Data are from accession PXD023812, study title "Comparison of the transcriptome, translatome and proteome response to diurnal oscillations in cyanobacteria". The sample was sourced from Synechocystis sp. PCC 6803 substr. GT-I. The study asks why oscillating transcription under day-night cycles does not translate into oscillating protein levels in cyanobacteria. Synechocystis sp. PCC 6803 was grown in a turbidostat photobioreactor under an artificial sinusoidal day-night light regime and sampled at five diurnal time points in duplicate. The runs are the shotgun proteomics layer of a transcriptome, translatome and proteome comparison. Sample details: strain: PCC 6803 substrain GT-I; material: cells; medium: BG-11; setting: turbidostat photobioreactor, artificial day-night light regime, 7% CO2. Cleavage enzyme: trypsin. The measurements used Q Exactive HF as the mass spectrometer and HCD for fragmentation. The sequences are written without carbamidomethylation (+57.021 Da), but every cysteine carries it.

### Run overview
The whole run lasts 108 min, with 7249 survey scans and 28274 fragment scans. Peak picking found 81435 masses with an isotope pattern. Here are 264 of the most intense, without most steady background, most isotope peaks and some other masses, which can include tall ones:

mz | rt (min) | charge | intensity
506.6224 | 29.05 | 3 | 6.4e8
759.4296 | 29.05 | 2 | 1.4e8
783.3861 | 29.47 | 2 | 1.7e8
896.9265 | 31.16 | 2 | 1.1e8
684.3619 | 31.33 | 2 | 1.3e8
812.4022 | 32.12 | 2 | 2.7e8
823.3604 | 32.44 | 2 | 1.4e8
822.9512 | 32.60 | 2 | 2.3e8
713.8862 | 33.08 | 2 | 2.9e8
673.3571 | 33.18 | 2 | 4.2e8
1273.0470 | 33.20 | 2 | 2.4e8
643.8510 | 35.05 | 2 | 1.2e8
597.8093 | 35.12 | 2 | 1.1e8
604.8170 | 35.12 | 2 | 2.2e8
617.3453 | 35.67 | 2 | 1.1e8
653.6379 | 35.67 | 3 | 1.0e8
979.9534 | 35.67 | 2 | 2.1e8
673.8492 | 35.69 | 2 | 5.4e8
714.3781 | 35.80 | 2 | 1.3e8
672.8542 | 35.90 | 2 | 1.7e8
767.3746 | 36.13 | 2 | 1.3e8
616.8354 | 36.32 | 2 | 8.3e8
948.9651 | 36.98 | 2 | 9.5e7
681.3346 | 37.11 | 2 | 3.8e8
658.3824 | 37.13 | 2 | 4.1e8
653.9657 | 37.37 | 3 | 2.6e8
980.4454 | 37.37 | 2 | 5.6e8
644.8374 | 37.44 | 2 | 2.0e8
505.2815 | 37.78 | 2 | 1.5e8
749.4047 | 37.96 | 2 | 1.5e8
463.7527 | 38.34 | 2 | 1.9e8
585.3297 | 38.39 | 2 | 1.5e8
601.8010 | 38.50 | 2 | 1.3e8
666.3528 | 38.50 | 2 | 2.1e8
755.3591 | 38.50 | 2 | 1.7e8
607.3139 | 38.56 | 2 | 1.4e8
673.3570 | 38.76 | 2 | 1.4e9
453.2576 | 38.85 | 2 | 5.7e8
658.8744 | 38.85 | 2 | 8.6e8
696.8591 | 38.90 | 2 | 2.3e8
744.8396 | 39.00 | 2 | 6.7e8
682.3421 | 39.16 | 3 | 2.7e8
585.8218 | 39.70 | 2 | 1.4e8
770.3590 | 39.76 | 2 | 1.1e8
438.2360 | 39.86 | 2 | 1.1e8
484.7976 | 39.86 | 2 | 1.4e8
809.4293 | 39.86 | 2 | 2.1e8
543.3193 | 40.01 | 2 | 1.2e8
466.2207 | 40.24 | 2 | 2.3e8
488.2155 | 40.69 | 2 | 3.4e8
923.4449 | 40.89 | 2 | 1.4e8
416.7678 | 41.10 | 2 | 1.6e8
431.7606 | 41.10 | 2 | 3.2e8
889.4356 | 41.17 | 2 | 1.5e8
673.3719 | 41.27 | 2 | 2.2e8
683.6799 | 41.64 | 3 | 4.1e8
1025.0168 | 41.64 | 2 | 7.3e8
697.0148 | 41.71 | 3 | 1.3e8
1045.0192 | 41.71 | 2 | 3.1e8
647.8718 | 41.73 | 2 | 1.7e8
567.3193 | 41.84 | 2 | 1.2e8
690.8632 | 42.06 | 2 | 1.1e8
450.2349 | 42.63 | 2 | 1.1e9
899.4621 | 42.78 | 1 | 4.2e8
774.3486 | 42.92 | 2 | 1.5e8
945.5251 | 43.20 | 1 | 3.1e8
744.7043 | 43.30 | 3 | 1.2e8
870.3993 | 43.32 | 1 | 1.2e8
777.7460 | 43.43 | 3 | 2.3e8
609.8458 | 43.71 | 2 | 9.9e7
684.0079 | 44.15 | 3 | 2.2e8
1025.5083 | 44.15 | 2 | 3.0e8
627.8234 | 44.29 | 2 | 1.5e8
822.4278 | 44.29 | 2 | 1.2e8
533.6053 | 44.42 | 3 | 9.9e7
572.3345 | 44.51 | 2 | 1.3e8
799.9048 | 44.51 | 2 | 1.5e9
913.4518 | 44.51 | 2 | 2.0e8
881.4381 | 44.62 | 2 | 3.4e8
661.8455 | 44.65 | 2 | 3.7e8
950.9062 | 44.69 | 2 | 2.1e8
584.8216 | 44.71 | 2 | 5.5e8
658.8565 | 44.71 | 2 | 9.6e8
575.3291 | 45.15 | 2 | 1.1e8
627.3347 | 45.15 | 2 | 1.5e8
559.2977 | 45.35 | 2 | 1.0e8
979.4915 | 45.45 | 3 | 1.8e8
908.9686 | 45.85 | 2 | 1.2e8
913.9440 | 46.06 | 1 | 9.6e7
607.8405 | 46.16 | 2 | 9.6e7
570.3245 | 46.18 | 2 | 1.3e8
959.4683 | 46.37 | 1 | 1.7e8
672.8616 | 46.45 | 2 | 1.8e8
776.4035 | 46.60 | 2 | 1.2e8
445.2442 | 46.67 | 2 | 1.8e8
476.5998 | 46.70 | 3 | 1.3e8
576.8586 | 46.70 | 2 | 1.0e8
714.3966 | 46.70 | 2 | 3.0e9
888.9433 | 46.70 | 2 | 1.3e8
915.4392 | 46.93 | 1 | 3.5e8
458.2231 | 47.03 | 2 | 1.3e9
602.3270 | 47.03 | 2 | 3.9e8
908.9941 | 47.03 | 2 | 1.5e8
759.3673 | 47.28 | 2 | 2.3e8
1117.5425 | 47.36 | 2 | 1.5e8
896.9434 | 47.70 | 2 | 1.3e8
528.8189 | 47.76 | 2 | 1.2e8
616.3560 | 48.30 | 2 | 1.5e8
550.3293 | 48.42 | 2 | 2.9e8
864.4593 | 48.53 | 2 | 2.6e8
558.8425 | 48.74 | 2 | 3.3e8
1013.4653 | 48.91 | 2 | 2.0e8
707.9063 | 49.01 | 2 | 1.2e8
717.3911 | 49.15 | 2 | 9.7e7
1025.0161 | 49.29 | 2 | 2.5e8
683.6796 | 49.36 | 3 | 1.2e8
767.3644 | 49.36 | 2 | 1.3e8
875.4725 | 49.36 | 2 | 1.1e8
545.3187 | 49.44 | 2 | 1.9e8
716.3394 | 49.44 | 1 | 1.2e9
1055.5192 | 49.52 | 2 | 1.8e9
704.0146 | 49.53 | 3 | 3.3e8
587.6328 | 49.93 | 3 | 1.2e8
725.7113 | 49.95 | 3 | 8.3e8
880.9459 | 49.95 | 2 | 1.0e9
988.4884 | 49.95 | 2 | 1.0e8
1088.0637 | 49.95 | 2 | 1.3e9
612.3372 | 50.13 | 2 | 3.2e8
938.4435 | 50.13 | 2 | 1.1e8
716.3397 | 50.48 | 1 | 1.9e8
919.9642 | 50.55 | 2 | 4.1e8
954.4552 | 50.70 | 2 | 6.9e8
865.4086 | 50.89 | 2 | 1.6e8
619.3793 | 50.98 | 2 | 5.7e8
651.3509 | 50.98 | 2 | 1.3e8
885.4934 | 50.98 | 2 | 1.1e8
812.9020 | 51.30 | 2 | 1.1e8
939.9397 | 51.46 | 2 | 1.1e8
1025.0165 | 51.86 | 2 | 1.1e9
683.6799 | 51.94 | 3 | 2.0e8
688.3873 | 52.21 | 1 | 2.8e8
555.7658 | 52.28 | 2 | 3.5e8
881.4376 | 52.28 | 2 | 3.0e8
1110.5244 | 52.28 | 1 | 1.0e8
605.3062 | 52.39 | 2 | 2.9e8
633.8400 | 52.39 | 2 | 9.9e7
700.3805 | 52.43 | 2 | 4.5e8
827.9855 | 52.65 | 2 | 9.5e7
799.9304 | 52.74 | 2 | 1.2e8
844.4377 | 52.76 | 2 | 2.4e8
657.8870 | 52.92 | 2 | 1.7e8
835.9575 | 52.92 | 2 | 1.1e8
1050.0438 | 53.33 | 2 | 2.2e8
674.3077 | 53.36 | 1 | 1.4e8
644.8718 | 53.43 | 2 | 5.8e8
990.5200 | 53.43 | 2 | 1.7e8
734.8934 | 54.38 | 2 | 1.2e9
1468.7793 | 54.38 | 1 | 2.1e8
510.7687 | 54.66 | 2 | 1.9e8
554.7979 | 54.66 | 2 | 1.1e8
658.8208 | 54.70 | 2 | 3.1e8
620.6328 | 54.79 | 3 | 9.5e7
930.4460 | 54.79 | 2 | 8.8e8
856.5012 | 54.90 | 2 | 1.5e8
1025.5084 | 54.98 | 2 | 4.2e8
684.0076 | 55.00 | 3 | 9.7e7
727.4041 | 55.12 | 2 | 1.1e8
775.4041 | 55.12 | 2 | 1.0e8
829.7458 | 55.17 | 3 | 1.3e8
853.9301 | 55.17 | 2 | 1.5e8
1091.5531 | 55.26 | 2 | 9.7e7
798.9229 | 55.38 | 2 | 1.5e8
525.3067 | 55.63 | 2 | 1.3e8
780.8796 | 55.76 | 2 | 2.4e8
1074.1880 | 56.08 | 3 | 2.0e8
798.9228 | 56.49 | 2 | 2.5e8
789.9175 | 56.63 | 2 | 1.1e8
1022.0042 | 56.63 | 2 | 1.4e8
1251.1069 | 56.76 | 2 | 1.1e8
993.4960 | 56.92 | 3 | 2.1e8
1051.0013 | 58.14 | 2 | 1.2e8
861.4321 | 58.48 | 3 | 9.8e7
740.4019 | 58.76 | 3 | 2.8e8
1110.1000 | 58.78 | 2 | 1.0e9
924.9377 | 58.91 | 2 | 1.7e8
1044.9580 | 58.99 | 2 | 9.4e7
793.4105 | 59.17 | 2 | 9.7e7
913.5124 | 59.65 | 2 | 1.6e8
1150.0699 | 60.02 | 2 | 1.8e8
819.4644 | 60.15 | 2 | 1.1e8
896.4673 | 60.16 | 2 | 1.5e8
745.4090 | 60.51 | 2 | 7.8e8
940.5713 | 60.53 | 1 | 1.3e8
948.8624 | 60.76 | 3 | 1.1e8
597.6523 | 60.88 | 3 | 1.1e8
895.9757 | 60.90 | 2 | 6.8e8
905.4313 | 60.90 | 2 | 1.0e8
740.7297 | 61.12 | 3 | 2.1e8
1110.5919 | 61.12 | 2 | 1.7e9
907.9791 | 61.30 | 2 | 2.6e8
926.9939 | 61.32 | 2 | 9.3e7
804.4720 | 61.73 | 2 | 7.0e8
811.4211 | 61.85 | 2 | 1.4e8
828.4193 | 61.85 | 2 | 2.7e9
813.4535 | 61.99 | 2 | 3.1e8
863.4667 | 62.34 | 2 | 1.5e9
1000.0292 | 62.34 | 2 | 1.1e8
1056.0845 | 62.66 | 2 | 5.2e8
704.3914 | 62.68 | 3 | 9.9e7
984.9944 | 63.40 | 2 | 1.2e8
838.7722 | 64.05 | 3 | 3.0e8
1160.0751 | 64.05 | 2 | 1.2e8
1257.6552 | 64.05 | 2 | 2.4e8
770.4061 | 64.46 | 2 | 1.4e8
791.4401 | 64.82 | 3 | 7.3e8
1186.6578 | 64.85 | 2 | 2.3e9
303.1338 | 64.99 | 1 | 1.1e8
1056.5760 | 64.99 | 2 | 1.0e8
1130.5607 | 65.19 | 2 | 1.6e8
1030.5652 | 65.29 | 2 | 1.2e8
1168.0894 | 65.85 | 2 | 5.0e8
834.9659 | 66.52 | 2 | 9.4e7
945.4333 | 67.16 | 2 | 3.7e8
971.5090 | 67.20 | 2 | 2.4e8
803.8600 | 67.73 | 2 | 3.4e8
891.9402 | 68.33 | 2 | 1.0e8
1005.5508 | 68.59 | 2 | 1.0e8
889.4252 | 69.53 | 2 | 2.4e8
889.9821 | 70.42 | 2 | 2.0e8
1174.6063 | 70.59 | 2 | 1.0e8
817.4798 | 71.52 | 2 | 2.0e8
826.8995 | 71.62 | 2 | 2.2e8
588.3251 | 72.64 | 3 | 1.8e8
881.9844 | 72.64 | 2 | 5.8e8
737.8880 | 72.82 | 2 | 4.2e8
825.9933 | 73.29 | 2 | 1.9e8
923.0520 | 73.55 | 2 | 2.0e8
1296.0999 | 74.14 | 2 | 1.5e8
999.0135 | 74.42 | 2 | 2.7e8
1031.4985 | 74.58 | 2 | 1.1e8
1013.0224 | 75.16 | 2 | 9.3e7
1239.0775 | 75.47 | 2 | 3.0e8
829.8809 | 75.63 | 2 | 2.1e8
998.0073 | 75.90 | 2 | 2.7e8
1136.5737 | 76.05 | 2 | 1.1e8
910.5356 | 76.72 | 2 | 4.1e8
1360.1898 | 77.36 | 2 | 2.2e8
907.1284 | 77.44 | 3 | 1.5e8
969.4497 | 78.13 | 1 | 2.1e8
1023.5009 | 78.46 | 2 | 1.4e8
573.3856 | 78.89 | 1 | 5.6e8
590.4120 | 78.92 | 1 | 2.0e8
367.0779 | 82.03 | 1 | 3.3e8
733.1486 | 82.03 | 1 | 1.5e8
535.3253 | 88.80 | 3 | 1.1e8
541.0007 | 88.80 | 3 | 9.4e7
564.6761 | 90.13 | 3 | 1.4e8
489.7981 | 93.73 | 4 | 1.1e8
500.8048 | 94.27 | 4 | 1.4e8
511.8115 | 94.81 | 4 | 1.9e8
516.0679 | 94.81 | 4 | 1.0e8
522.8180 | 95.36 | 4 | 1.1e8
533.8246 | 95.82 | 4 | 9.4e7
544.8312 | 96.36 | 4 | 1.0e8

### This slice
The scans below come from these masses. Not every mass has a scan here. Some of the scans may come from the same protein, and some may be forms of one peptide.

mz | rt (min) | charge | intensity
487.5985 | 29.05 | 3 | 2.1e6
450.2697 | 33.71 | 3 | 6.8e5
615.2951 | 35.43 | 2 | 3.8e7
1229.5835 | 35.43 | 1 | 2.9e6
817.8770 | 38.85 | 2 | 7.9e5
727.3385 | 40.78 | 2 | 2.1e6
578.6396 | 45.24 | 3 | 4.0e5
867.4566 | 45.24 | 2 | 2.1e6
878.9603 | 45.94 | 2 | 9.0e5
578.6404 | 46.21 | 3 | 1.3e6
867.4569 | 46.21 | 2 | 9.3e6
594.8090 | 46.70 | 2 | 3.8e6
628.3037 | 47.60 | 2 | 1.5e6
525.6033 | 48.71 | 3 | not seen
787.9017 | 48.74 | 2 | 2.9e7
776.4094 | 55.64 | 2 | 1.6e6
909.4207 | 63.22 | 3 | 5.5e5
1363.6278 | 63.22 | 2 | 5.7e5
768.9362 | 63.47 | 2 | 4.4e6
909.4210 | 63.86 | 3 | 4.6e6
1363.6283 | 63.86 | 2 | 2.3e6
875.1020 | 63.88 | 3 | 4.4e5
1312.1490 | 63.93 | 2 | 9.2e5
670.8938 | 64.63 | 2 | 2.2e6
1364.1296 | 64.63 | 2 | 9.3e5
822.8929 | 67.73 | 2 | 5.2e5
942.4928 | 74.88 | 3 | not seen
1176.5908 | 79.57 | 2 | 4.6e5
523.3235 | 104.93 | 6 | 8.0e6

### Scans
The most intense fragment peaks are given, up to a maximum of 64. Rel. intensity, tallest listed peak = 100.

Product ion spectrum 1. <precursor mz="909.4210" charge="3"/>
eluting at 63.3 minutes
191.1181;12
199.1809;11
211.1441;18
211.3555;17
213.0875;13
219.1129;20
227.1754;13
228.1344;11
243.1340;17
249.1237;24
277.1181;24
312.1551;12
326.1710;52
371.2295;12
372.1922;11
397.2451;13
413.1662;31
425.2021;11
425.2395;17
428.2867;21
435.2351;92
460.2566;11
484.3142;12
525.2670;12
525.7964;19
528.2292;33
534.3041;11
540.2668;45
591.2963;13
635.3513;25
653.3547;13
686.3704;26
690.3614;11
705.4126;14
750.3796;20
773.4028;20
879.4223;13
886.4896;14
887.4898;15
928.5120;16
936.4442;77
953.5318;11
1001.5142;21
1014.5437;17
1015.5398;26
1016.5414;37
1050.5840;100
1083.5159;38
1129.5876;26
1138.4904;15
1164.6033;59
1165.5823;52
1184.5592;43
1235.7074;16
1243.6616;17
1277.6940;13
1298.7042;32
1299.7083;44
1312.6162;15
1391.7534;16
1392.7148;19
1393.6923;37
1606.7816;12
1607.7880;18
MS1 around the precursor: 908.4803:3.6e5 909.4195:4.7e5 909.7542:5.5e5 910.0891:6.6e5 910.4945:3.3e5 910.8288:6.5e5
ID: AFIGAMVN(+0.98)GM(+15.99)EYLQTFGEDTVPYR
Probability: 0.95
Competing matches: n/a
Source protein: Phycobiliprotein ApcE (apcE, Q55544)
Peak labels:
191.12: a2
219.11: b2
435.24: y3
460.26: b5
534.30: y4
591.30: b6
635.35: y5
690.36: b7
750.38: y6
879.42: y7
936.44: y8
1083.52: y9
1138.49: b11
1184.56: y10
1312.62: y11

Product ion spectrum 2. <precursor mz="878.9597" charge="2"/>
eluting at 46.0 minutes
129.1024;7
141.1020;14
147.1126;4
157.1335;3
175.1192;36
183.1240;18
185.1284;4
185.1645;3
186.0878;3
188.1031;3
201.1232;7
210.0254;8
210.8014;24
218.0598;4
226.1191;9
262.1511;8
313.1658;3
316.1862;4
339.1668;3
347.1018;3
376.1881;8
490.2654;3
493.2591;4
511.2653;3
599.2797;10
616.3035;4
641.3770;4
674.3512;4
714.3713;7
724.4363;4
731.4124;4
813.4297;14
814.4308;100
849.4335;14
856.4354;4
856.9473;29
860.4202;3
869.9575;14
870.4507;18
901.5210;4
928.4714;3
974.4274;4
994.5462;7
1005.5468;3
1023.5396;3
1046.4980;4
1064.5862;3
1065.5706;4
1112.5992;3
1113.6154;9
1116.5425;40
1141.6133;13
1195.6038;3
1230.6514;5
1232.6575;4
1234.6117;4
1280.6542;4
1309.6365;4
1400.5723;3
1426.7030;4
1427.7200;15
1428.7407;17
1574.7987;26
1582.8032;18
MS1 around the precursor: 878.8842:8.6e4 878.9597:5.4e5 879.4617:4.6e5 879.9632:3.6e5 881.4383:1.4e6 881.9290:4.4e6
ID: (+26.02)-RFPTLPAANFPNTER
Probability: 0.35
Competing matches: something else 0.65
Source protein: Phycobiliprotein ApcE (apcE, Q55544), if the peptide is right
Peak labels:
175.12: y1
183.12: b1
313.17: b2-NH3
511.27: b4-NH3
599.28: y5-NH3
616.30: y5
641.38: b5
714.37: y13++
869.96: precursor-H2O++
870.45: precursor-NH3++
994.55: b9
1113.62: a10
1116.54: y10
1141.61: b10
1427.72: y13
1574.80: y14
1582.80: b14

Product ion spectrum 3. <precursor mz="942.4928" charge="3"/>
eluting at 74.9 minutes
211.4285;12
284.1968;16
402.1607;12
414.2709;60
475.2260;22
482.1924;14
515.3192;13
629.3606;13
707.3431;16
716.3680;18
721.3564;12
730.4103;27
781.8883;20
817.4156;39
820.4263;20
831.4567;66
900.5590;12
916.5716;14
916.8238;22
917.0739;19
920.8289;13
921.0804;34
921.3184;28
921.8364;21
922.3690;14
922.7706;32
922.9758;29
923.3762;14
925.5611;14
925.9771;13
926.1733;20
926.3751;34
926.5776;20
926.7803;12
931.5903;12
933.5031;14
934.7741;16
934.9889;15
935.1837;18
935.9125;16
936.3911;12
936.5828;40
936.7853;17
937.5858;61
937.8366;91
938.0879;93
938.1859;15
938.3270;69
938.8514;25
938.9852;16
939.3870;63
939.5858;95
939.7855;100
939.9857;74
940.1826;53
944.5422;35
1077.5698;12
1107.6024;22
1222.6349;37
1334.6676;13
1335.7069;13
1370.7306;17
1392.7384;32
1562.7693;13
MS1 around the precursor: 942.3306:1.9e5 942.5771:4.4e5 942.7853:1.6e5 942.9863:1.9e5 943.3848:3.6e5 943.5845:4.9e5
ID: VALMEYLLSGQEVGLDYLTTNTPGLK
Probability: 0.99
Competing matches: n/a
Source protein: Slr0306 protein (slr0306, Q55910)
Peak labels:
284.20: b3
402.16: internal SGQE
414.27: y4
515.32: y5
629.36: y6
707.34: b6
730.41: y7
820.43: b7
831.46: y8
933.50: b8
944.54: y9
1077.57: b10
1107.60: y10
1222.63: y11
1334.67: b12
1335.71: y12
1392.74: y13

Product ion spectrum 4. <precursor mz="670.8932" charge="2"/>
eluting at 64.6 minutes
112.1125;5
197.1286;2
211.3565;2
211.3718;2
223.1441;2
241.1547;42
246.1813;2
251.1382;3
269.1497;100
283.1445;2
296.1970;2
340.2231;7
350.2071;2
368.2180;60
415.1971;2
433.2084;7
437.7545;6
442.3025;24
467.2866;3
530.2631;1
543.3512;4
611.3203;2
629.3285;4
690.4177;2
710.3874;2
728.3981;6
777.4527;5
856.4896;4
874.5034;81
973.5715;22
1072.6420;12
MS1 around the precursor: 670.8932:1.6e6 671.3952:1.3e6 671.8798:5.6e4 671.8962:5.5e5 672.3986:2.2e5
ID: (+26.02)-ELVVPSFTPVVK
Probability: 0.85
Competing matches: something else 0.15
Source protein: Phycobiliprotein ApcE (apcE, Q55544)
Peak labels:
197.13: internal VP
241.15: a2
246.18: y2
251.14: b2-H2O
269.15: b2
296.20: internal VVP
340.22: a3
350.21: b3-H2O
368.22: b3
433.21: internal PSFT
437.75: y8++
442.30: y4
467.29: b4
530.26: internal PSFTP
543.35: y5
629.33: internal PSFTPV
690.42: y6
777.45: y7
856.49: y8-H2O
874.50: y8
973.57: y9
1072.64: y10

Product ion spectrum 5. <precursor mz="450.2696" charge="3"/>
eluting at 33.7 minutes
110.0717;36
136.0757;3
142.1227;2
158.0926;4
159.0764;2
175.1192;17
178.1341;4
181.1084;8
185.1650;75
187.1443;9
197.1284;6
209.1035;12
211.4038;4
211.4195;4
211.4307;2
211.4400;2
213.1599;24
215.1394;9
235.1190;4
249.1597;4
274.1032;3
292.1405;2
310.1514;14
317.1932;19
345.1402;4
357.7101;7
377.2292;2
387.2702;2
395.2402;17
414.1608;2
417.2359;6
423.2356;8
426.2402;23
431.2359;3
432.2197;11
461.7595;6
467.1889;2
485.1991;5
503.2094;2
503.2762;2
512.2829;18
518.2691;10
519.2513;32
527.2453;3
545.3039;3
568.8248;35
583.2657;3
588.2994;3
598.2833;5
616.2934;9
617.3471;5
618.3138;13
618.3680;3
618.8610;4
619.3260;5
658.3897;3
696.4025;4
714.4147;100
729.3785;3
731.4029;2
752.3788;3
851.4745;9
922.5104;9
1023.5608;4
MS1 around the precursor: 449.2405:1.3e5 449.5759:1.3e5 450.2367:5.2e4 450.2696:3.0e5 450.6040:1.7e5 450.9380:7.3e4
ID: LVITAHPTEIVR
Probability: 0.99
Competing matches: n/a
Source protein: Phosphoenolpyruvate carboxylase (ppc, P74299)
Peak labels:
110.07: immonium H
158.09: y1-NH3
175.12: y1
181.11: internal AH-CO
185.17: a2
187.14: internal IT-CO
197.13: internal IT-H2O
209.10: internal AH
213.16: b2
215.14: internal IT
235.12: internal HP
292.14: internal TAH-H2O
310.15: internal TAH
357.71: y6++
387.27: y3
417.24: y7-H2O++
423.24: internal ITAH
426.24: y7++
461.76: y8++
503.28: y9-H2O++
512.28: y9++
568.82: y10++
696.40: y6-H2O
714.41: y6
851.47: y7
922.51: y8
1023.56: y9

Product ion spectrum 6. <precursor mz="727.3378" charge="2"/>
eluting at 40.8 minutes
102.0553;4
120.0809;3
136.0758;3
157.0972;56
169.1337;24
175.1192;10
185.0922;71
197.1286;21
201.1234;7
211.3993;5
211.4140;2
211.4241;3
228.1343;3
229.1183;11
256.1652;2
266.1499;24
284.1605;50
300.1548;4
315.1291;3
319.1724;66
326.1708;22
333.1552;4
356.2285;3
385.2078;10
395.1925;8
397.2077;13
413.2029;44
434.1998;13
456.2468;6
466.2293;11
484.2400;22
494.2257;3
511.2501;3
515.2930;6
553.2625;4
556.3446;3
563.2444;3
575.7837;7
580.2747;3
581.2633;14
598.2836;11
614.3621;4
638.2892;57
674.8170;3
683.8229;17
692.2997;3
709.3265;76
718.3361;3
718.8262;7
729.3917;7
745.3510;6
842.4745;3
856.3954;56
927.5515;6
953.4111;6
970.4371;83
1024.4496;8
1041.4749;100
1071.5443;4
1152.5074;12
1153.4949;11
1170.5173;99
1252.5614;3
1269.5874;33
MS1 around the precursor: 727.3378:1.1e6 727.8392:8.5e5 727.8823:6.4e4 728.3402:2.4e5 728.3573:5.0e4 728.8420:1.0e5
ID: SPVEANFAGFDGSR
Probability: 0.99
Competing matches: n/a
Source protein: Sll1188 protein (sll1188, P72845)
Peak labels:
102.06: immonium E
120.08: immonium F
157.10: a2
169.13: internal PV-CO
175.12: y1
185.09: b2
197.13: internal PV
201.12: internal VE-CO
229.12: internal VE
256.17: a3
266.15: b3-H2O
284.16: b3
300.15: internal VEA
315.13: internal EAN
319.17: y3
326.17: internal PVE
333.16: internal ANF
385.21: a4
395.19: b4-H2O
397.21: internal PVEA
413.20: b4
434.20: y4
456.25: a5
466.23: b5-H2O
484.24: b5
511.25: internal PVEAN
580.27: b6-H2O
581.26: y5
598.28: b6
638.29: y6
674.82: y13-H2O++
683.82: y13++
692.30: y7-NH3
709.33: y7
718.34: precursor-H2O++
718.83: precursor-NH3++
745.35: b7
856.40: y8
953.41: y9-NH3
970.44: y9
1024.45: y10-NH3
1041.47: y10
1152.51: y11-H2O
1153.49: y11-NH3
1170.52: y11
1252.56: y12-NH3
1269.59: y12

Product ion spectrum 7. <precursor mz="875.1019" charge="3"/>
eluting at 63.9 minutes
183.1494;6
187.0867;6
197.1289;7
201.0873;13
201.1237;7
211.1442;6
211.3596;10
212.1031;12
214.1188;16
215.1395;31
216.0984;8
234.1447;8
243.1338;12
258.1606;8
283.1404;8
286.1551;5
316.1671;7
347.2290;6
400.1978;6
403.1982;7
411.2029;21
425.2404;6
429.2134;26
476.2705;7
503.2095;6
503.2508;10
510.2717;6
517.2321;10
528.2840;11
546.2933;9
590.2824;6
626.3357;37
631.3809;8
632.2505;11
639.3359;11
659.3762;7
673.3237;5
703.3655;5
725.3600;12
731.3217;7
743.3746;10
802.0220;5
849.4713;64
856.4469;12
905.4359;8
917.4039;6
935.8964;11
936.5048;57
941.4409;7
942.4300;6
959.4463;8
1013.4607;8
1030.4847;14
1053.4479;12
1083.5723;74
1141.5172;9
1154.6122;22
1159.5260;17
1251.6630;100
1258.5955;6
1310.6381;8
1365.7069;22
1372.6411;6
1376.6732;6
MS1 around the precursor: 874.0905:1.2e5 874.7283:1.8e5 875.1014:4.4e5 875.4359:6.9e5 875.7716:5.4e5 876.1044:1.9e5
ID: EIWVNTSEAEVNPAFSPLYELSK
Probability: 0.99
Competing matches: n/a
Source protein: Monoglucosyldiacylglycerol epimerase (MgdE, P74167)
Peak labels:
183.15: internal PL-CO
201.09: internal EA
201.12: internal LS
211.14: internal PL
212.10: internal NP
214.12: internal VN
215.14: a2
216.10: internal NT
234.14: y2
243.13: b2
258.16: internal WV-CO
283.14: internal NPA
286.16: internal WV
316.17: internal PAF
347.23: y3
400.20: internal WVN
403.20: internal PAFS
411.20: b3-H2O
425.24: y7++
429.21: b3
476.27: y4
503.25: internal PLYE
510.27: b4-H2O
528.28: b4
626.34: y11++
639.34: y5
703.37: internal PLYELS
725.36: b6-H2O
743.37: b6
849.47: y7
936.50: y8
941.44: b8-H2O
942.43: b8-NH3
959.45: b8
1013.46: b9-NH3
1030.48: b9
1083.57: y9
1141.52: b10-H2O
1154.61: y10
1159.53: b10
1251.66: y11
1258.60: b11
1365.71: y12
1372.64: b12

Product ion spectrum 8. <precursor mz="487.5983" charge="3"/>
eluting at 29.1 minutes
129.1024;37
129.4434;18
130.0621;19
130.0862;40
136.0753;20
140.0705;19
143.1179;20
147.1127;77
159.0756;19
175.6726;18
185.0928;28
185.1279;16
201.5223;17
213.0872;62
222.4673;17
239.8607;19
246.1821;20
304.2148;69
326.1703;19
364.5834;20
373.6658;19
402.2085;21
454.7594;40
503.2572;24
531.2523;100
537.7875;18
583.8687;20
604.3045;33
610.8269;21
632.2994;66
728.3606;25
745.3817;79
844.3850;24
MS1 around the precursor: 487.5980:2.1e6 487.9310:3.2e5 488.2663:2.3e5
ID: unknown

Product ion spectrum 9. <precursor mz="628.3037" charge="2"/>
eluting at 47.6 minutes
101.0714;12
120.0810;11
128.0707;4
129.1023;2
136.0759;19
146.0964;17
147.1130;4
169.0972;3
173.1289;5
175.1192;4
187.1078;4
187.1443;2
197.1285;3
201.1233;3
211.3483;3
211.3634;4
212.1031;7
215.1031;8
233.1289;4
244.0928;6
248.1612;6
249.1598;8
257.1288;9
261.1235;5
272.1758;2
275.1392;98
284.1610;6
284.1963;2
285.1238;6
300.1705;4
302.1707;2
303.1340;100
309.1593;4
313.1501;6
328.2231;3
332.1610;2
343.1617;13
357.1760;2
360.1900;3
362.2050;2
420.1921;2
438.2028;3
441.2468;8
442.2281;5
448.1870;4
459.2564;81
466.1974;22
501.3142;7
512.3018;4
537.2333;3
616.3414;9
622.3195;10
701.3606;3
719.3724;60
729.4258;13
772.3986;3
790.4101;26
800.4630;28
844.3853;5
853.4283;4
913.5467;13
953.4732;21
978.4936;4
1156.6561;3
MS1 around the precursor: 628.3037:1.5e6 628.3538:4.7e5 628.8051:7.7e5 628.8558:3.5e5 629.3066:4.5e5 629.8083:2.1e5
ID: (+26.02)-EFYAPYPNTK
Probability: 0.90
Competing matches: n/a
Source protein: Phycobiliprotein ApcE (apcE, Q55544)
Peak labels:
120.08: immonium F
128.07: a1
129.10: y1-H2O
136.08: immonium Y
147.11: y1
169.10: internal AP
212.10: internal PN
233.13: internal PY-CO
248.16: y2
261.12: internal PY
275.14: a2
285.12: b2-H2O
303.13: b2
313.15: internal PNT
332.16: internal YAP
360.19: y6++
362.21: y3
438.20: a3
441.25: y4-H2O
442.23: y4-NH3
448.19: b3-H2O
459.26: y4
466.20: b3
537.23: b4
622.32: y5
701.36: y6-H2O
719.37: y6
772.40: y7-H2O
790.41: y7
953.47: y8

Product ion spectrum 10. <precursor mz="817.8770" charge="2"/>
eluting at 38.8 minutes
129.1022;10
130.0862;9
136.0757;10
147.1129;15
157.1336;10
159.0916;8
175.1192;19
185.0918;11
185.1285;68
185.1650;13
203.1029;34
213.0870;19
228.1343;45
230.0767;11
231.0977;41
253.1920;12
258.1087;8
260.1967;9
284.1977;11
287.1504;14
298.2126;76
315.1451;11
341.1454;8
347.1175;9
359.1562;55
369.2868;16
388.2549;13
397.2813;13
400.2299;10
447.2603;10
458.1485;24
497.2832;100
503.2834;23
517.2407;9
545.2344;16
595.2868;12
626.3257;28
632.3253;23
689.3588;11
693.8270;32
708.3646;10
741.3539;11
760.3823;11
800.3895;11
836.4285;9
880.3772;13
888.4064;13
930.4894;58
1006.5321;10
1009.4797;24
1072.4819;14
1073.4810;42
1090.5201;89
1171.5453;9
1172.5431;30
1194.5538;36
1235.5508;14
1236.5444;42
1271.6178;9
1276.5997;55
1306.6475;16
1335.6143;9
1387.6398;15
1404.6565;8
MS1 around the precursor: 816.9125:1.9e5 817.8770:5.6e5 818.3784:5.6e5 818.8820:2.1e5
ID: TEQWCIGQEDQLK
Probability: 0.99
Competing matches: n/a
Source protein: Monoglucosyldiacylglycerol epimerase (MgdE, P74167)
Peak labels:
129.10: y1-H2O
130.09: y1-NH3
147.11: y1
159.09: immonium W
203.10: a2
213.09: b2-H2O
231.10: b2
258.11: internal EQ
260.20: y2
287.15: internal QW-CO
315.15: internal QW
341.15: b3-H2O
347.12: internal WC
359.16: b3
388.25: y3
503.28: y4
517.24: a4
545.23: b4
632.33: y5
693.83: y11-H2O++
760.38: y6
930.49: y8
1090.52: y9
1276.60: y10
1387.64: y11-NH3
1404.66: y11

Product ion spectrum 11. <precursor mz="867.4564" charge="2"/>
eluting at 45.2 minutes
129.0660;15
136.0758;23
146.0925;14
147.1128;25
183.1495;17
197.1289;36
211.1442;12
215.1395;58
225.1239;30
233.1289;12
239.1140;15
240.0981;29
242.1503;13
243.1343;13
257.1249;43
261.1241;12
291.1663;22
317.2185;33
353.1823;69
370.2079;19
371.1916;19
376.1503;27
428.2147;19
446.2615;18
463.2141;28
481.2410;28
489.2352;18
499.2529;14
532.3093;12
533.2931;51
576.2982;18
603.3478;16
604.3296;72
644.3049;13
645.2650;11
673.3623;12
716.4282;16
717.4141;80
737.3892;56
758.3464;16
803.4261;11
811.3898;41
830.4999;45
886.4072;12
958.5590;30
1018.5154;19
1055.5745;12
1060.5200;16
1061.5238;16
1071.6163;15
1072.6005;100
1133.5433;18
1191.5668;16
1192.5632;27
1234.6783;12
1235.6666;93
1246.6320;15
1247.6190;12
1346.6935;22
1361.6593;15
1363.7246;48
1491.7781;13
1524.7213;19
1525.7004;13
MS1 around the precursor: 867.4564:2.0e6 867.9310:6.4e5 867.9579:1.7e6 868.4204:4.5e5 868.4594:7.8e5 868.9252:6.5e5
ID: EIQQYNQILASQ(+0.98)GLK
Probability: 0.99
Competing matches: n/a
Source protein: Phycobiliprotein ApcE (apcE, Q55544)
Peak labels:
136.08: immonium Y
147.11: y1
215.14: a2
225.12: b2-H2O
242.15: internal IQ
243.13: b2
257.12: internal QQ
317.22: y3
353.18: b3-H2O
370.21: internal IQQ
371.19: b3
446.26: y4
481.24: b4-H2O
499.25: b4
533.29: y5
604.33: y6
644.30: b5-H2O
673.36: y12-H2O++
717.41: y7
737.39: y13-H2O++
758.35: b6-H2O
830.50: y8
886.41: b7-H2O
958.56: y9
1055.57: y10-NH3
1072.60: y10
1235.67: y11
1346.69: y12-NH3
1363.72: y12
1491.78: y13

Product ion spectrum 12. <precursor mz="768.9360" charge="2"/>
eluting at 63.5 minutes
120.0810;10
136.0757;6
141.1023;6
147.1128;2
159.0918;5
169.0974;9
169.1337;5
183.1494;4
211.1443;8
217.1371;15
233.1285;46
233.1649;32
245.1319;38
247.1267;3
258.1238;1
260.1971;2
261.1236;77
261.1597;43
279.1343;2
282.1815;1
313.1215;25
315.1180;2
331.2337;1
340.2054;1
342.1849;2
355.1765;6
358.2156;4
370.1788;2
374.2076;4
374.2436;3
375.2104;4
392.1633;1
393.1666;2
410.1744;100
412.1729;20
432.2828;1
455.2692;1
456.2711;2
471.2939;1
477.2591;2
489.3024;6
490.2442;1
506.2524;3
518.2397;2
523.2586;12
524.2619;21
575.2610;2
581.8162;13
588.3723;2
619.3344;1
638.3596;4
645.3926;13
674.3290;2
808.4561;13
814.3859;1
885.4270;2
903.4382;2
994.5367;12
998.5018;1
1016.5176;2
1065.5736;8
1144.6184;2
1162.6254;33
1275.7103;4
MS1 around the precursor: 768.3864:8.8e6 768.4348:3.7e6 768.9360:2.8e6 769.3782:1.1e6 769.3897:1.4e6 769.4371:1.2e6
ID: FLLPAWYGVGTALK picked at isotope +1
Probability: 0.99
Competing matches: n/a
Source protein: Phosphoenolpyruvate carboxylase (ppc, P74299)
Peak labels:
120.08: immonium F
136.08: immonium Y
147.11: y1
159.09: immonium W
233.16: a2
260.20: y2
261.16: b2
282.18: internal LPA
331.23: y3
355.18: internal PAW
374.24: b3
432.28: y4
471.29: b4
489.30: y5
518.24: internal PAWY
575.26: internal PAWYG
581.82: y11++
588.37: y6
638.36: y12++
645.39: y7
674.33: internal PAWYGV
808.46: y8
994.54: y9
1065.57: y10
1144.62: y11-H2O
1162.63: y11
1275.71: y12

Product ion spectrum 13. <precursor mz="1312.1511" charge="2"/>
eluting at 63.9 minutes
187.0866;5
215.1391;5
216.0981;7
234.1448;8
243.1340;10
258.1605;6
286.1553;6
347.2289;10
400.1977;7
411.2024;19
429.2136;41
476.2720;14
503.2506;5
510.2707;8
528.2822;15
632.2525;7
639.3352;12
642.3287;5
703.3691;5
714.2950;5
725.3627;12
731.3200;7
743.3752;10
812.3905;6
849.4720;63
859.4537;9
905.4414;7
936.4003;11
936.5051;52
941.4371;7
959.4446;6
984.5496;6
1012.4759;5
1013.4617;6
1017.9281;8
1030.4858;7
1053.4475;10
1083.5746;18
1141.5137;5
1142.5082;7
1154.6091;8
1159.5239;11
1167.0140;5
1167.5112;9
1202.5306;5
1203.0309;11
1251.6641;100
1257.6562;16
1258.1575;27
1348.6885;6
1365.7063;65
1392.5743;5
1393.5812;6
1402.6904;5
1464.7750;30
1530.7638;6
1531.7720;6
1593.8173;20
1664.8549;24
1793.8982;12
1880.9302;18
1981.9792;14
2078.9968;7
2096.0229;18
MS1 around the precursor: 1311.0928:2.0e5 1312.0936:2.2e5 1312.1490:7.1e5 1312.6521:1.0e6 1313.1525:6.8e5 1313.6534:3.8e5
The same neutral mass as scan 7, in a different charge state and at about the same time. The peaks in common include that scan's y4, y5, y7, y8, y9, y10, y11 and y12.
ID: EIWVNTSEAEVNPAFSPLYELSK
Probability: 0.99
Competing matches: n/a
Source protein: Monoglucosyldiacylglycerol epimerase (MgdE, P74167)
Peak labels:
215.14: a2
216.10: internal NT
234.14: y2
243.13: b2
258.16: internal WV-CO
286.16: internal WV
347.23: y3
400.20: internal WVN
411.20: b3-H2O
429.21: b3
476.27: y4
503.25: internal PLYE
510.27: b4-H2O
528.28: b4
639.34: y5
642.33: b5
703.37: internal PLYELS
725.36: b6-H2O
743.38: b6
812.39: b7-H2O
849.47: y7
936.51: y8
941.44: b8-H2O
959.44: b8
1012.48: b9-H2O
1013.46: b9-NH3
1030.49: b9
1083.57: y9
1141.51: b10-H2O
1142.51: b10-NH3
1154.61: y10
1159.52: b10
1251.66: y11
1348.69: y12-NH3
1365.71: y12
1464.78: y13
1593.82: y14
1664.85: y15
1793.90: y16
1880.93: y17
1981.98: y18
2079.00: y19-NH3
2096.02: y19

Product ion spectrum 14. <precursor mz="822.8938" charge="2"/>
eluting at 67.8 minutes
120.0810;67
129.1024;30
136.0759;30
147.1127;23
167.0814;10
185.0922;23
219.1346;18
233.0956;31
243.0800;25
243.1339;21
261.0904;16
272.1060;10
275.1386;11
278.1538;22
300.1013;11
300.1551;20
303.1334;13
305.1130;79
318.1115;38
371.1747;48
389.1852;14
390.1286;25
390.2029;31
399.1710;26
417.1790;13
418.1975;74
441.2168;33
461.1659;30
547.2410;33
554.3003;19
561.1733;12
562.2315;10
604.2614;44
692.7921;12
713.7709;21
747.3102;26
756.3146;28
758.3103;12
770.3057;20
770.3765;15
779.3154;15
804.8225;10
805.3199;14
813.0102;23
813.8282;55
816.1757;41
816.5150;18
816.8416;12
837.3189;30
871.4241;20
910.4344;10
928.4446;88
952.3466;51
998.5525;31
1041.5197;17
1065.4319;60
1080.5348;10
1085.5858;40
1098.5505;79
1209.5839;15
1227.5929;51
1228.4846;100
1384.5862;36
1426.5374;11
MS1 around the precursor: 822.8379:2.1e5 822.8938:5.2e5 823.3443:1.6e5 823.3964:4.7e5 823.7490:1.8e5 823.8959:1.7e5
ID: (+27.99)-EFIEGLGTSELYMK
Probability: 0.90
Competing matches: n/a
Source protein: Phycobiliprotein ApcE (apcE, Q55544)
Peak labels:
120.08: immonium F
129.10: y1-H2O
136.08: immonium Y
147.11: y1
243.13: internal IE
278.15: y2
300.16: internal IEG
305.11: b2
390.20: a3
418.20: b3
441.22: y3
547.24: b4
554.30: y4
604.26: b5
770.38: y6
871.42: y7
910.43: y8-H2O
928.44: y8
1041.52: y9
1080.53: y10-H2O
1098.55: y10
1209.58: y11-H2O
1227.59: y11

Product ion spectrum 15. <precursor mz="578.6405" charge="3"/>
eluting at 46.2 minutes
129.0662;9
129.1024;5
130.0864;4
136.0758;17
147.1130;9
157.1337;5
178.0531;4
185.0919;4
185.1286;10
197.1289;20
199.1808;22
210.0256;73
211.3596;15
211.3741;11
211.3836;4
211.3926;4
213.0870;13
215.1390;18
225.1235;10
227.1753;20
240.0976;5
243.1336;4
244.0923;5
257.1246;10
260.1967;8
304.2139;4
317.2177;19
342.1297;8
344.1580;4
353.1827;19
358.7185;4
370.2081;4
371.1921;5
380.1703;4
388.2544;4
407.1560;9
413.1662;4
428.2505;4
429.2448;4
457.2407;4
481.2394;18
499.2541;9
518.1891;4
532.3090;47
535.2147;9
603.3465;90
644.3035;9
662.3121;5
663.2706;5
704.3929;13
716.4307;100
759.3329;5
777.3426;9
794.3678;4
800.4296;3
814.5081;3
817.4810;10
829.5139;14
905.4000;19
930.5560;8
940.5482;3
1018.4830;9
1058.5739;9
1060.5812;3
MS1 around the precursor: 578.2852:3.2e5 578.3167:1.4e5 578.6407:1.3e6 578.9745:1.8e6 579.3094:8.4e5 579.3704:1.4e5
The same neutral mass as scan 11, in a different charge state. A modification may sit on another residue here, which would move the fragments between the two sites. Shared peaks include that scan's b2, b3, b4, y1 and y3.
ID: EIQQYN(+0.98)QILASQGLK
Probability: 0.98
Competing matches: n/a
Source protein: Phycobiliprotein ApcE (apcE, Q55544)
Peak labels:
129.10: y1-H2O
130.09: y1-NH3
136.08: immonium Y
147.11: y1
157.13: internal LA-CO
185.13: internal LA
199.18: internal IL-CO
215.14: a2
225.12: b2-H2O
227.18: internal IL
243.13: b2
244.09: internal N(+0.98)Q
257.12: internal QQ
260.20: y2
317.22: y3
344.16: internal ASQG
353.18: b3-H2O
358.72: y7++
370.21: internal IQQ
371.19: b3
407.16: internal QYN(+0.98)
428.25: y4-NH3
481.24: b4-H2O
499.25: b4
532.31: y5
535.21: internal QQYN(+0.98)
603.35: y6
644.30: b5-H2O
662.31: b5
716.43: y7
759.33: b6-H2O
777.34: b6
829.51: y8
905.40: b7
940.55: y9-NH3
1018.48: b8

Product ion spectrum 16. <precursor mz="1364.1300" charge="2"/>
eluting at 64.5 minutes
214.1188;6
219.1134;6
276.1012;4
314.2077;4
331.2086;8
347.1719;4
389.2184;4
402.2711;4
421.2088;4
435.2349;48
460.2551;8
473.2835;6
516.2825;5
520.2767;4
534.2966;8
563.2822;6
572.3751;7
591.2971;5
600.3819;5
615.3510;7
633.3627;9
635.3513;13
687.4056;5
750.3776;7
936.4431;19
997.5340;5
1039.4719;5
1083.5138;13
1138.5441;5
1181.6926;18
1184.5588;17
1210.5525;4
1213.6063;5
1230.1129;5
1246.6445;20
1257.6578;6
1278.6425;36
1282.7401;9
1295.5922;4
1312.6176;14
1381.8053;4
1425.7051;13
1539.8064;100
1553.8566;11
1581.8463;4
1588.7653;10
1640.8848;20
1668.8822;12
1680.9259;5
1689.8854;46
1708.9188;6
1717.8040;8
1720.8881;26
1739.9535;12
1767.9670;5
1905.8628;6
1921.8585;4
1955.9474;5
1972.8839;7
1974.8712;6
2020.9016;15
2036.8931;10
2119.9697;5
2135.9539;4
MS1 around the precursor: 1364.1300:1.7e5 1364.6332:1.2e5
ID: AFIGAM(+15.99)VN(+0.98)GMEYLQTFGEDTVPYR picked at isotope +1
Probability: 0.90
Competing matches: n/a
Source protein: Phycobiliprotein ApcE (apcE, Q55544)
Peak labels:
219.11: b2
276.10: internal GAM(+15.99)
389.22: b4
435.23: y3
460.26: b5
635.35: y5
750.38: y6
936.44: y8
1083.51: y9
1184.56: y10
1295.59: y11-NH3
1312.62: y11
1425.71: y12
1588.77: y13
1717.80: y14
1905.86: y16
2020.90: y17
2119.97: y18

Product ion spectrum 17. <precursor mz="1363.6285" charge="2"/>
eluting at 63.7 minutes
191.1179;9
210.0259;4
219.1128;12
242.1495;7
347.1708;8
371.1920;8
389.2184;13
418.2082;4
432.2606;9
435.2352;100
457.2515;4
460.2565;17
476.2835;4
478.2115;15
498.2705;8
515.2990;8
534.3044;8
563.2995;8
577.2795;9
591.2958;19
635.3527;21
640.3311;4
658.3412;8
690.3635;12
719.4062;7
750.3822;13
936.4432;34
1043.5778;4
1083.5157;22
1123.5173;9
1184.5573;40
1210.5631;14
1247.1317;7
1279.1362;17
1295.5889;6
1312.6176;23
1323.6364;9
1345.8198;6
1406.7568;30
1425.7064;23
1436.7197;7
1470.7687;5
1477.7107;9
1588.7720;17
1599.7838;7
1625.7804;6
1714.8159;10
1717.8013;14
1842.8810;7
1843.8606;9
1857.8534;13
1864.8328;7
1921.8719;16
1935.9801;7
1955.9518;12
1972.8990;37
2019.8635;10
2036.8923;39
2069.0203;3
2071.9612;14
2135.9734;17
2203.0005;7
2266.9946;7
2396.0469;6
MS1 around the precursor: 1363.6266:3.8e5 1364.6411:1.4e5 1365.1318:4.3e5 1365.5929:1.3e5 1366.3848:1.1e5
The same neutral mass as scan 1, at another charge and at about the same time. The peaks in common include that scan's y3, y4, y5, y6, y8, y9, y10 and y11.
ID: AFIGAMVN(+0.98)GM(+15.99)EYLQTFGEDTVPYR
Probability: 0.99
Competing matches: n/a
Source protein: Phycobiliprotein ApcE (apcE, Q55544)
Peak labels:
191.12: a2
219.11: b2
242.15: internal LQ
389.22: b4
418.21: y3-NH3
432.26: a5
435.24: y3
460.26: b5
534.30: y4
563.30: a6
591.30: b6
635.35: y5
690.36: b7
750.38: y6
936.44: y8
1083.52: y9
1184.56: y10
1295.59: y11-NH3
1312.62: y11
1425.71: y12
1588.77: y13
1717.80: y14
1864.83: y15
1921.87: y16
1972.90: y17-CH4SO
2019.86: y17-NH3
2036.89: y17
2071.96: y18-CH4SO
2135.97: y18
2203.00: y19-CH4SO
2266.99: y19

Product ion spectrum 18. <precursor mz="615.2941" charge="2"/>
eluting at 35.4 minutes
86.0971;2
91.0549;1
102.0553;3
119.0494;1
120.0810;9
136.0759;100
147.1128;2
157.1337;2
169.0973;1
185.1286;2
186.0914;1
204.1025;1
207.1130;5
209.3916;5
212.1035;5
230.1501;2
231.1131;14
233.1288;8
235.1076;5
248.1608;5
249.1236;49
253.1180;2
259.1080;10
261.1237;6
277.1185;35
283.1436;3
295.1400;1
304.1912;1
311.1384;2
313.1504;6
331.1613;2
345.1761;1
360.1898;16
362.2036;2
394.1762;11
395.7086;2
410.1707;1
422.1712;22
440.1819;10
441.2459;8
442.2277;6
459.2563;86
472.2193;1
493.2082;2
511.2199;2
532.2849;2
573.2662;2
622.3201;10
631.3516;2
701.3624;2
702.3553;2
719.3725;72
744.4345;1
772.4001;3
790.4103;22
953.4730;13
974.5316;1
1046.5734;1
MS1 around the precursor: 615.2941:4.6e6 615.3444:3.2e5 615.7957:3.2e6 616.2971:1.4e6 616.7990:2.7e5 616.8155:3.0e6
Against scan 9, the neutral mass is about 26.02 Da lighter. The peaks in common include that scan's y2, y3, y4, y5, y6, y6++, y7 and y8. Shifted by that mass: that scan's b2 to 277.12, b3 to 440.18, b4 to 511.22.
ID: EFYAPYPNTK
Probability: 0.99
Competing matches: n/a
Source protein: Phycobiliprotein ApcE (apcE, Q55544)
Peak labels:
102.06: a1
120.08: immonium F
136.08: immonium Y
147.11: y1
169.10: internal AP
207.11: internal YA-CO
212.10: internal PN
230.15: y2-H2O
233.13: internal PY-CO
235.11: internal YA
248.16: y2
249.12: a2
259.11: b2-H2O
261.12: internal PY
277.12: b2
283.14: internal FY-CO
295.14: internal PNT-H2O
311.14: internal FY
313.15: internal PNT
345.18: y3-NH3
360.19: y6++
362.20: y3
395.71: y7++
422.17: b3-H2O
440.18: b3
441.25: y4-H2O
442.23: y4-NH3
459.26: y4
472.22: internal PYPN
493.21: b4-H2O
511.22: b4
573.27: internal PYPNT
622.32: y5
701.36: y6-H2O
719.37: y6
772.40: y7-H2O
790.41: y7
953.47: y8

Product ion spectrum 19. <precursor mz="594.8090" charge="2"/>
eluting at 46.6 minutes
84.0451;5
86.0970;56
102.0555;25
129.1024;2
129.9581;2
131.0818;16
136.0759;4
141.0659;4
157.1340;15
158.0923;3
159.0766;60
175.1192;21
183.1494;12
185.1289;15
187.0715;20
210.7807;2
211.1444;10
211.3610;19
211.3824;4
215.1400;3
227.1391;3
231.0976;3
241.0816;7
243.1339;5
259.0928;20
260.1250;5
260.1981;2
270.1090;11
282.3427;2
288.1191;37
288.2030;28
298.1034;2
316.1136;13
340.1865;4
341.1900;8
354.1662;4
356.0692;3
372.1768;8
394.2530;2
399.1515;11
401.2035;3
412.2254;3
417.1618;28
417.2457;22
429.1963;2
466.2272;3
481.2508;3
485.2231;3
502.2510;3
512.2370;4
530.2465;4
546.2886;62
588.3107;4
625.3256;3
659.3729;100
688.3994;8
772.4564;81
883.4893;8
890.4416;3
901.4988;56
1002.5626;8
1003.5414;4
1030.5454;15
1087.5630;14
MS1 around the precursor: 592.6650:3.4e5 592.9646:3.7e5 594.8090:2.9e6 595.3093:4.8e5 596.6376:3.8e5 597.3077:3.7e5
ID: TGEELLEELR
Probability: 0.99
Competing matches: n/a
Source protein: Phosphoenolpyruvate carboxylase (ppc, P74299)
Peak labels:
84.05: immonium E-H2O
86.10: immonium L/I
102.06: immonium E
131.08: a2
141.07: b2-H2O
158.09: y1-NH3
159.08: b2
175.12: y1
187.07: internal GE
215.14: internal EL-CO
231.10: internal EE-CO
241.08: internal EE-H2O
243.13: internal EL
259.09: internal EE
260.13: a3
270.11: b3-H2O
288.12: b3
288.20: y2
298.10: internal GEE-H2O
316.11: internal GEE
354.17: internal EEL-H2O
372.18: internal EEL
399.15: b4-H2O
417.16: b4
417.25: y3
429.20: internal GEEL
502.25: a5
512.24: b5-H2O
530.25: b5
546.29: y4
625.33: b6-H2O
659.37: y5
772.46: y6
883.49: y7-H2O
901.50: y7
1030.55: y8
1087.56: y9

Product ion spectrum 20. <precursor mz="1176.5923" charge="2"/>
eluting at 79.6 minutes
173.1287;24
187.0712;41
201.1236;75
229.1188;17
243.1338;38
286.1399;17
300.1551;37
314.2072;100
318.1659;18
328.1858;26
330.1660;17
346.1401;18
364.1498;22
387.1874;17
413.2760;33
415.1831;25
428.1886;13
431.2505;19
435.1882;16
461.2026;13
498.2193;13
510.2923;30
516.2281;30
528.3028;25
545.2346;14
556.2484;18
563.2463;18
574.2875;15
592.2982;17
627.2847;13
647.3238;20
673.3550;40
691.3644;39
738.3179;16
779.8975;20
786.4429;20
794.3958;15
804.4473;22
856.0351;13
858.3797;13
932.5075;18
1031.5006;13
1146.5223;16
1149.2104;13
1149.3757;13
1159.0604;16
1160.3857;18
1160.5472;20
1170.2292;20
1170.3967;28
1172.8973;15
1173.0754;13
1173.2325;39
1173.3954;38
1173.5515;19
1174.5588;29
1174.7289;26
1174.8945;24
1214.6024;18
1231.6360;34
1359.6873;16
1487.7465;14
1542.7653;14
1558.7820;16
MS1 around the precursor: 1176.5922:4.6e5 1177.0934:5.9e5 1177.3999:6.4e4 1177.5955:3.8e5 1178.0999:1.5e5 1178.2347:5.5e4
ID: SILVDYLQNNAQQAFTDLGEL
Probability: 0.99
Competing matches: n/a
Source protein: Slr0306 protein (slr0306, Q55910)
Peak labels:
173.13: a2
187.07: internal GE
201.12: b2
229.12: internal DL
243.13: y2-H2O
286.14: internal DLG
300.16: y3-H2O
314.21: b3
318.17: y3
328.19: internal LVD
330.17: internal TDL
346.14: internal FTD-H2O
364.15: internal FTD
387.19: internal TDLG
413.28: b4
415.18: internal DLGE
428.19: internal QNNA
431.25: y4
435.19: internal AFTD
510.29: b5-H2O
528.30: b5
647.32: y6
673.36: b6-H2O
691.36: b6
786.44: b7-H2O
794.40: y7
804.45: b7
932.51: b8
1214.60: b11-NH3
1231.64: b11
1359.69: b12
1487.75: b13
1558.78: b14

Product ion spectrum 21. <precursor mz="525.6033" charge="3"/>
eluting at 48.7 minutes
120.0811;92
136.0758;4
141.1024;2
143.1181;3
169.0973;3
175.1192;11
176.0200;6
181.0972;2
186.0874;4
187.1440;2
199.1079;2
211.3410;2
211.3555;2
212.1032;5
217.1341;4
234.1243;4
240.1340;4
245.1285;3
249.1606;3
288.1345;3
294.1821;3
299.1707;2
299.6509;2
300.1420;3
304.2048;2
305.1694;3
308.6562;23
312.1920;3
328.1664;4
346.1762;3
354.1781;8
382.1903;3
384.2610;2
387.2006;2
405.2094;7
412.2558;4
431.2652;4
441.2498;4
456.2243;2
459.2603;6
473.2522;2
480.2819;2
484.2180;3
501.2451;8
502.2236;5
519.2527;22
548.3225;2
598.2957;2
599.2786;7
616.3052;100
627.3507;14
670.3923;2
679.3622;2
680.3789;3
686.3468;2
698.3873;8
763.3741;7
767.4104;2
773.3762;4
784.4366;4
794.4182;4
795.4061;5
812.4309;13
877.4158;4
ID: FPTLPAANFPNTER
Probability: 0.98
Competing matches: n/a
Source protein: Phycobiliprotein ApcE (apcE, Q55544)
Peak labels:
120.08: immonium F
141.10: internal PA-CO
169.10: internal PA
175.12: y1
181.10: internal PT-H2O
186.09: internal AN
199.11: internal PT
212.10: internal PN
217.13: a2
240.13: internal PAA
245.13: b2
294.18: internal PTL-H2O
299.65: y5-H2O++
300.14: y5-NH3++
308.66: y5++
312.19: internal PTL
328.17: b3-H2O
346.18: b3
354.18: internal PAAN
382.19: y6++
387.20: y3-H2O
405.21: y3
431.27: a4
441.25: b4-H2O
459.26: b4
480.28: internal PTLPA
501.25: y4-H2O
502.22: y4-NH3
519.25: y4
598.30: y5-H2O
599.28: y5-NH3
616.31: y5
627.35: b6
670.39: a7
680.38: b7-H2O
698.39: b7
763.37: y6
784.44: a8
794.42: b8-H2O
795.41: b8-NH3
812.43: b8
877.42: y7

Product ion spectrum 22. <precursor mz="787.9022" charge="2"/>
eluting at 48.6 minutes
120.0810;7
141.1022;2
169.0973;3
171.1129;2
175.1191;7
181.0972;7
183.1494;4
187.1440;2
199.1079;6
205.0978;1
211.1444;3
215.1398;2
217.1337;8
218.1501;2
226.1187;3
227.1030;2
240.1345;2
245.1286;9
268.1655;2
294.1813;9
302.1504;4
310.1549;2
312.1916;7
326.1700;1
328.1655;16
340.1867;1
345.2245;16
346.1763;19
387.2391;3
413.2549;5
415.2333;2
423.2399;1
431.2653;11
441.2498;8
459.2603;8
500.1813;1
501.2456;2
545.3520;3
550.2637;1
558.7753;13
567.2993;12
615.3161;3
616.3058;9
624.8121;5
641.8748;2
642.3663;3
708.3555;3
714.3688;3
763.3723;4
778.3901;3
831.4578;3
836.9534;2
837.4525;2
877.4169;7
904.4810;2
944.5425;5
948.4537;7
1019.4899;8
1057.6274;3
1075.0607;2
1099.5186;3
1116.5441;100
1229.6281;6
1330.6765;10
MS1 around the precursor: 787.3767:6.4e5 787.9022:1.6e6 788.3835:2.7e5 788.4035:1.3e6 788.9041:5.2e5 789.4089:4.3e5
The same neutral mass as scan 21, at another charge and at about the same time. The peaks in common include scan 21's b2, b3, b4, y1, y5, y6 and y7.
ID: FPTLPAANFPNTER
Probability: 0.99
Competing matches: n/a
Source protein: Phycobiliprotein ApcE (apcE, Q55544)
Peak labels:
120.08: immonium F
141.10: internal PA-CO
169.10: internal PA
171.11: internal PT-CO
175.12: y1
181.10: internal PT-H2O
183.15: internal LP-CO
187.14: internal TL-CO
199.11: internal PT
211.14: internal LP
215.14: internal TL
217.13: a2
240.13: internal PAA
245.13: b2
294.18: internal PTL-H2O
312.19: internal PTL
328.17: b3-H2O
346.18: b3
431.27: a4
441.25: b4-H2O
459.26: b4
501.25: y4-H2O
550.26: y10-NH3++
558.78: y10++
615.32: y11++
616.31: y5
714.37: y13++
763.37: y6
877.42: y7
948.45: y8
1019.49: y9
1099.52: y10-NH3
1116.54: y10
1229.63: y11
1330.68: y12

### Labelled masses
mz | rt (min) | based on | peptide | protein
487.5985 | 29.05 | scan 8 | no label | -
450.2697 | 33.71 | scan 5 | LVITAHPTEIVR | ppc
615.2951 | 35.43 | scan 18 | EFYAPYPNTK | apcE
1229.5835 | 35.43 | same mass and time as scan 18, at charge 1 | EFYAPYPNTK | apcE
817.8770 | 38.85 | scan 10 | TEQWCIGQEDQLK | MgdE
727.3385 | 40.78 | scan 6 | SPVEANFAGFDGSR | Sll1188 protein (P72845)
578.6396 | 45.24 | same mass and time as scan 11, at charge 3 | EIQQYNQILASQ(+0.98)GLK | apcE
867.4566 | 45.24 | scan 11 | EIQQYNQILASQ(+0.98)GLK | apcE
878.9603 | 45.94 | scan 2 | (+26.02)-RFPTLPAANFPNTER (only a guess) | apcE, if the peptide is right
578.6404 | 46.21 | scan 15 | EIQQYN(+0.98)QILASQGLK | apcE
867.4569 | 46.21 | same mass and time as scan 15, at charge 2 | EIQQYN(+0.98)QILASQGLK | apcE
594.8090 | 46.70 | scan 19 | TGEELLEELR | ppc
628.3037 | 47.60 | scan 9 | (+26.02)-EFYAPYPNTK | apcE
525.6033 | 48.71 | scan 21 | FPTLPAANFPNTER | apcE
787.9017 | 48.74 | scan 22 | FPTLPAANFPNTER | apcE
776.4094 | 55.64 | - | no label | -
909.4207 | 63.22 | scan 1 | AFIGAMVN(+0.98)GM(+15.99)EYLQTFGEDTVPYR | apcE
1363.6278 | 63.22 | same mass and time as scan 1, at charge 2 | AFIGAMVN(+0.98)GM(+15.99)EYLQTFGEDTVPYR | apcE
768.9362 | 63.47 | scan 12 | FLLPAWYGVGTALK picked at isotope +1 | ppc
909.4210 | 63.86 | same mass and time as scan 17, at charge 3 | AFIGAMVN(+0.98)GM(+15.99)EYLQTFGEDTVPYR | apcE
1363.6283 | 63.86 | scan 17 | AFIGAMVN(+0.98)GM(+15.99)EYLQTFGEDTVPYR | apcE
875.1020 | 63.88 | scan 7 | EIWVNTSEAEVNPAFSPLYELSK | MgdE
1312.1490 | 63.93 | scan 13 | EIWVNTSEAEVNPAFSPLYELSK | MgdE
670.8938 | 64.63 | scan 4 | (+26.02)-ELVVPSFTPVVK | apcE
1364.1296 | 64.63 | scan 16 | AFIGAM(+15.99)VN(+0.98)GMEYLQTFGEDTVPYR picked at isotope +1 | apcE
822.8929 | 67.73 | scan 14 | (+27.99)-EFIEGLGTSELYMK | apcE
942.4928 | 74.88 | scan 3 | VALMEYLLSGQEVGLDYLTTNTPGLK | Slr0306 protein (Q55910)
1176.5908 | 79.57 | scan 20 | SILVDYLQNNAQQAFTDLGEL | Slr0306 protein (Q55910)
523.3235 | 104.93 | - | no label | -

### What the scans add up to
- Scans 1, 4, 9, 11, 14, 15, 16, 17, 18, 21 and 22: 6 peptides of Phycobiliprotein ApcE (apcE, Q55544). These scans cover residues 776-799, 818-856, 858-871 and 882-893 of its 896 residues. Scan 2 may belong here too.
- Scans 3 and 20: 2 peptides of Slr0306 protein (slr0306, Q55910). These scans cover residues 451-476 and 486-506 of its 506 residues.
- Scans 5, 12 and 19: 3 peptides of Phosphoenolpyruvate carboxylase (ppc, P74299). These scans cover residues 198-209, 444-453 and 862-875 of its 1034 residues.
- Scans 7, 10 and 13: 2 peptides of Monoglucosyldiacylglycerol epimerase (MgdE, P74167). These scans cover residues 232-244 and 302-324 of its 410 residues.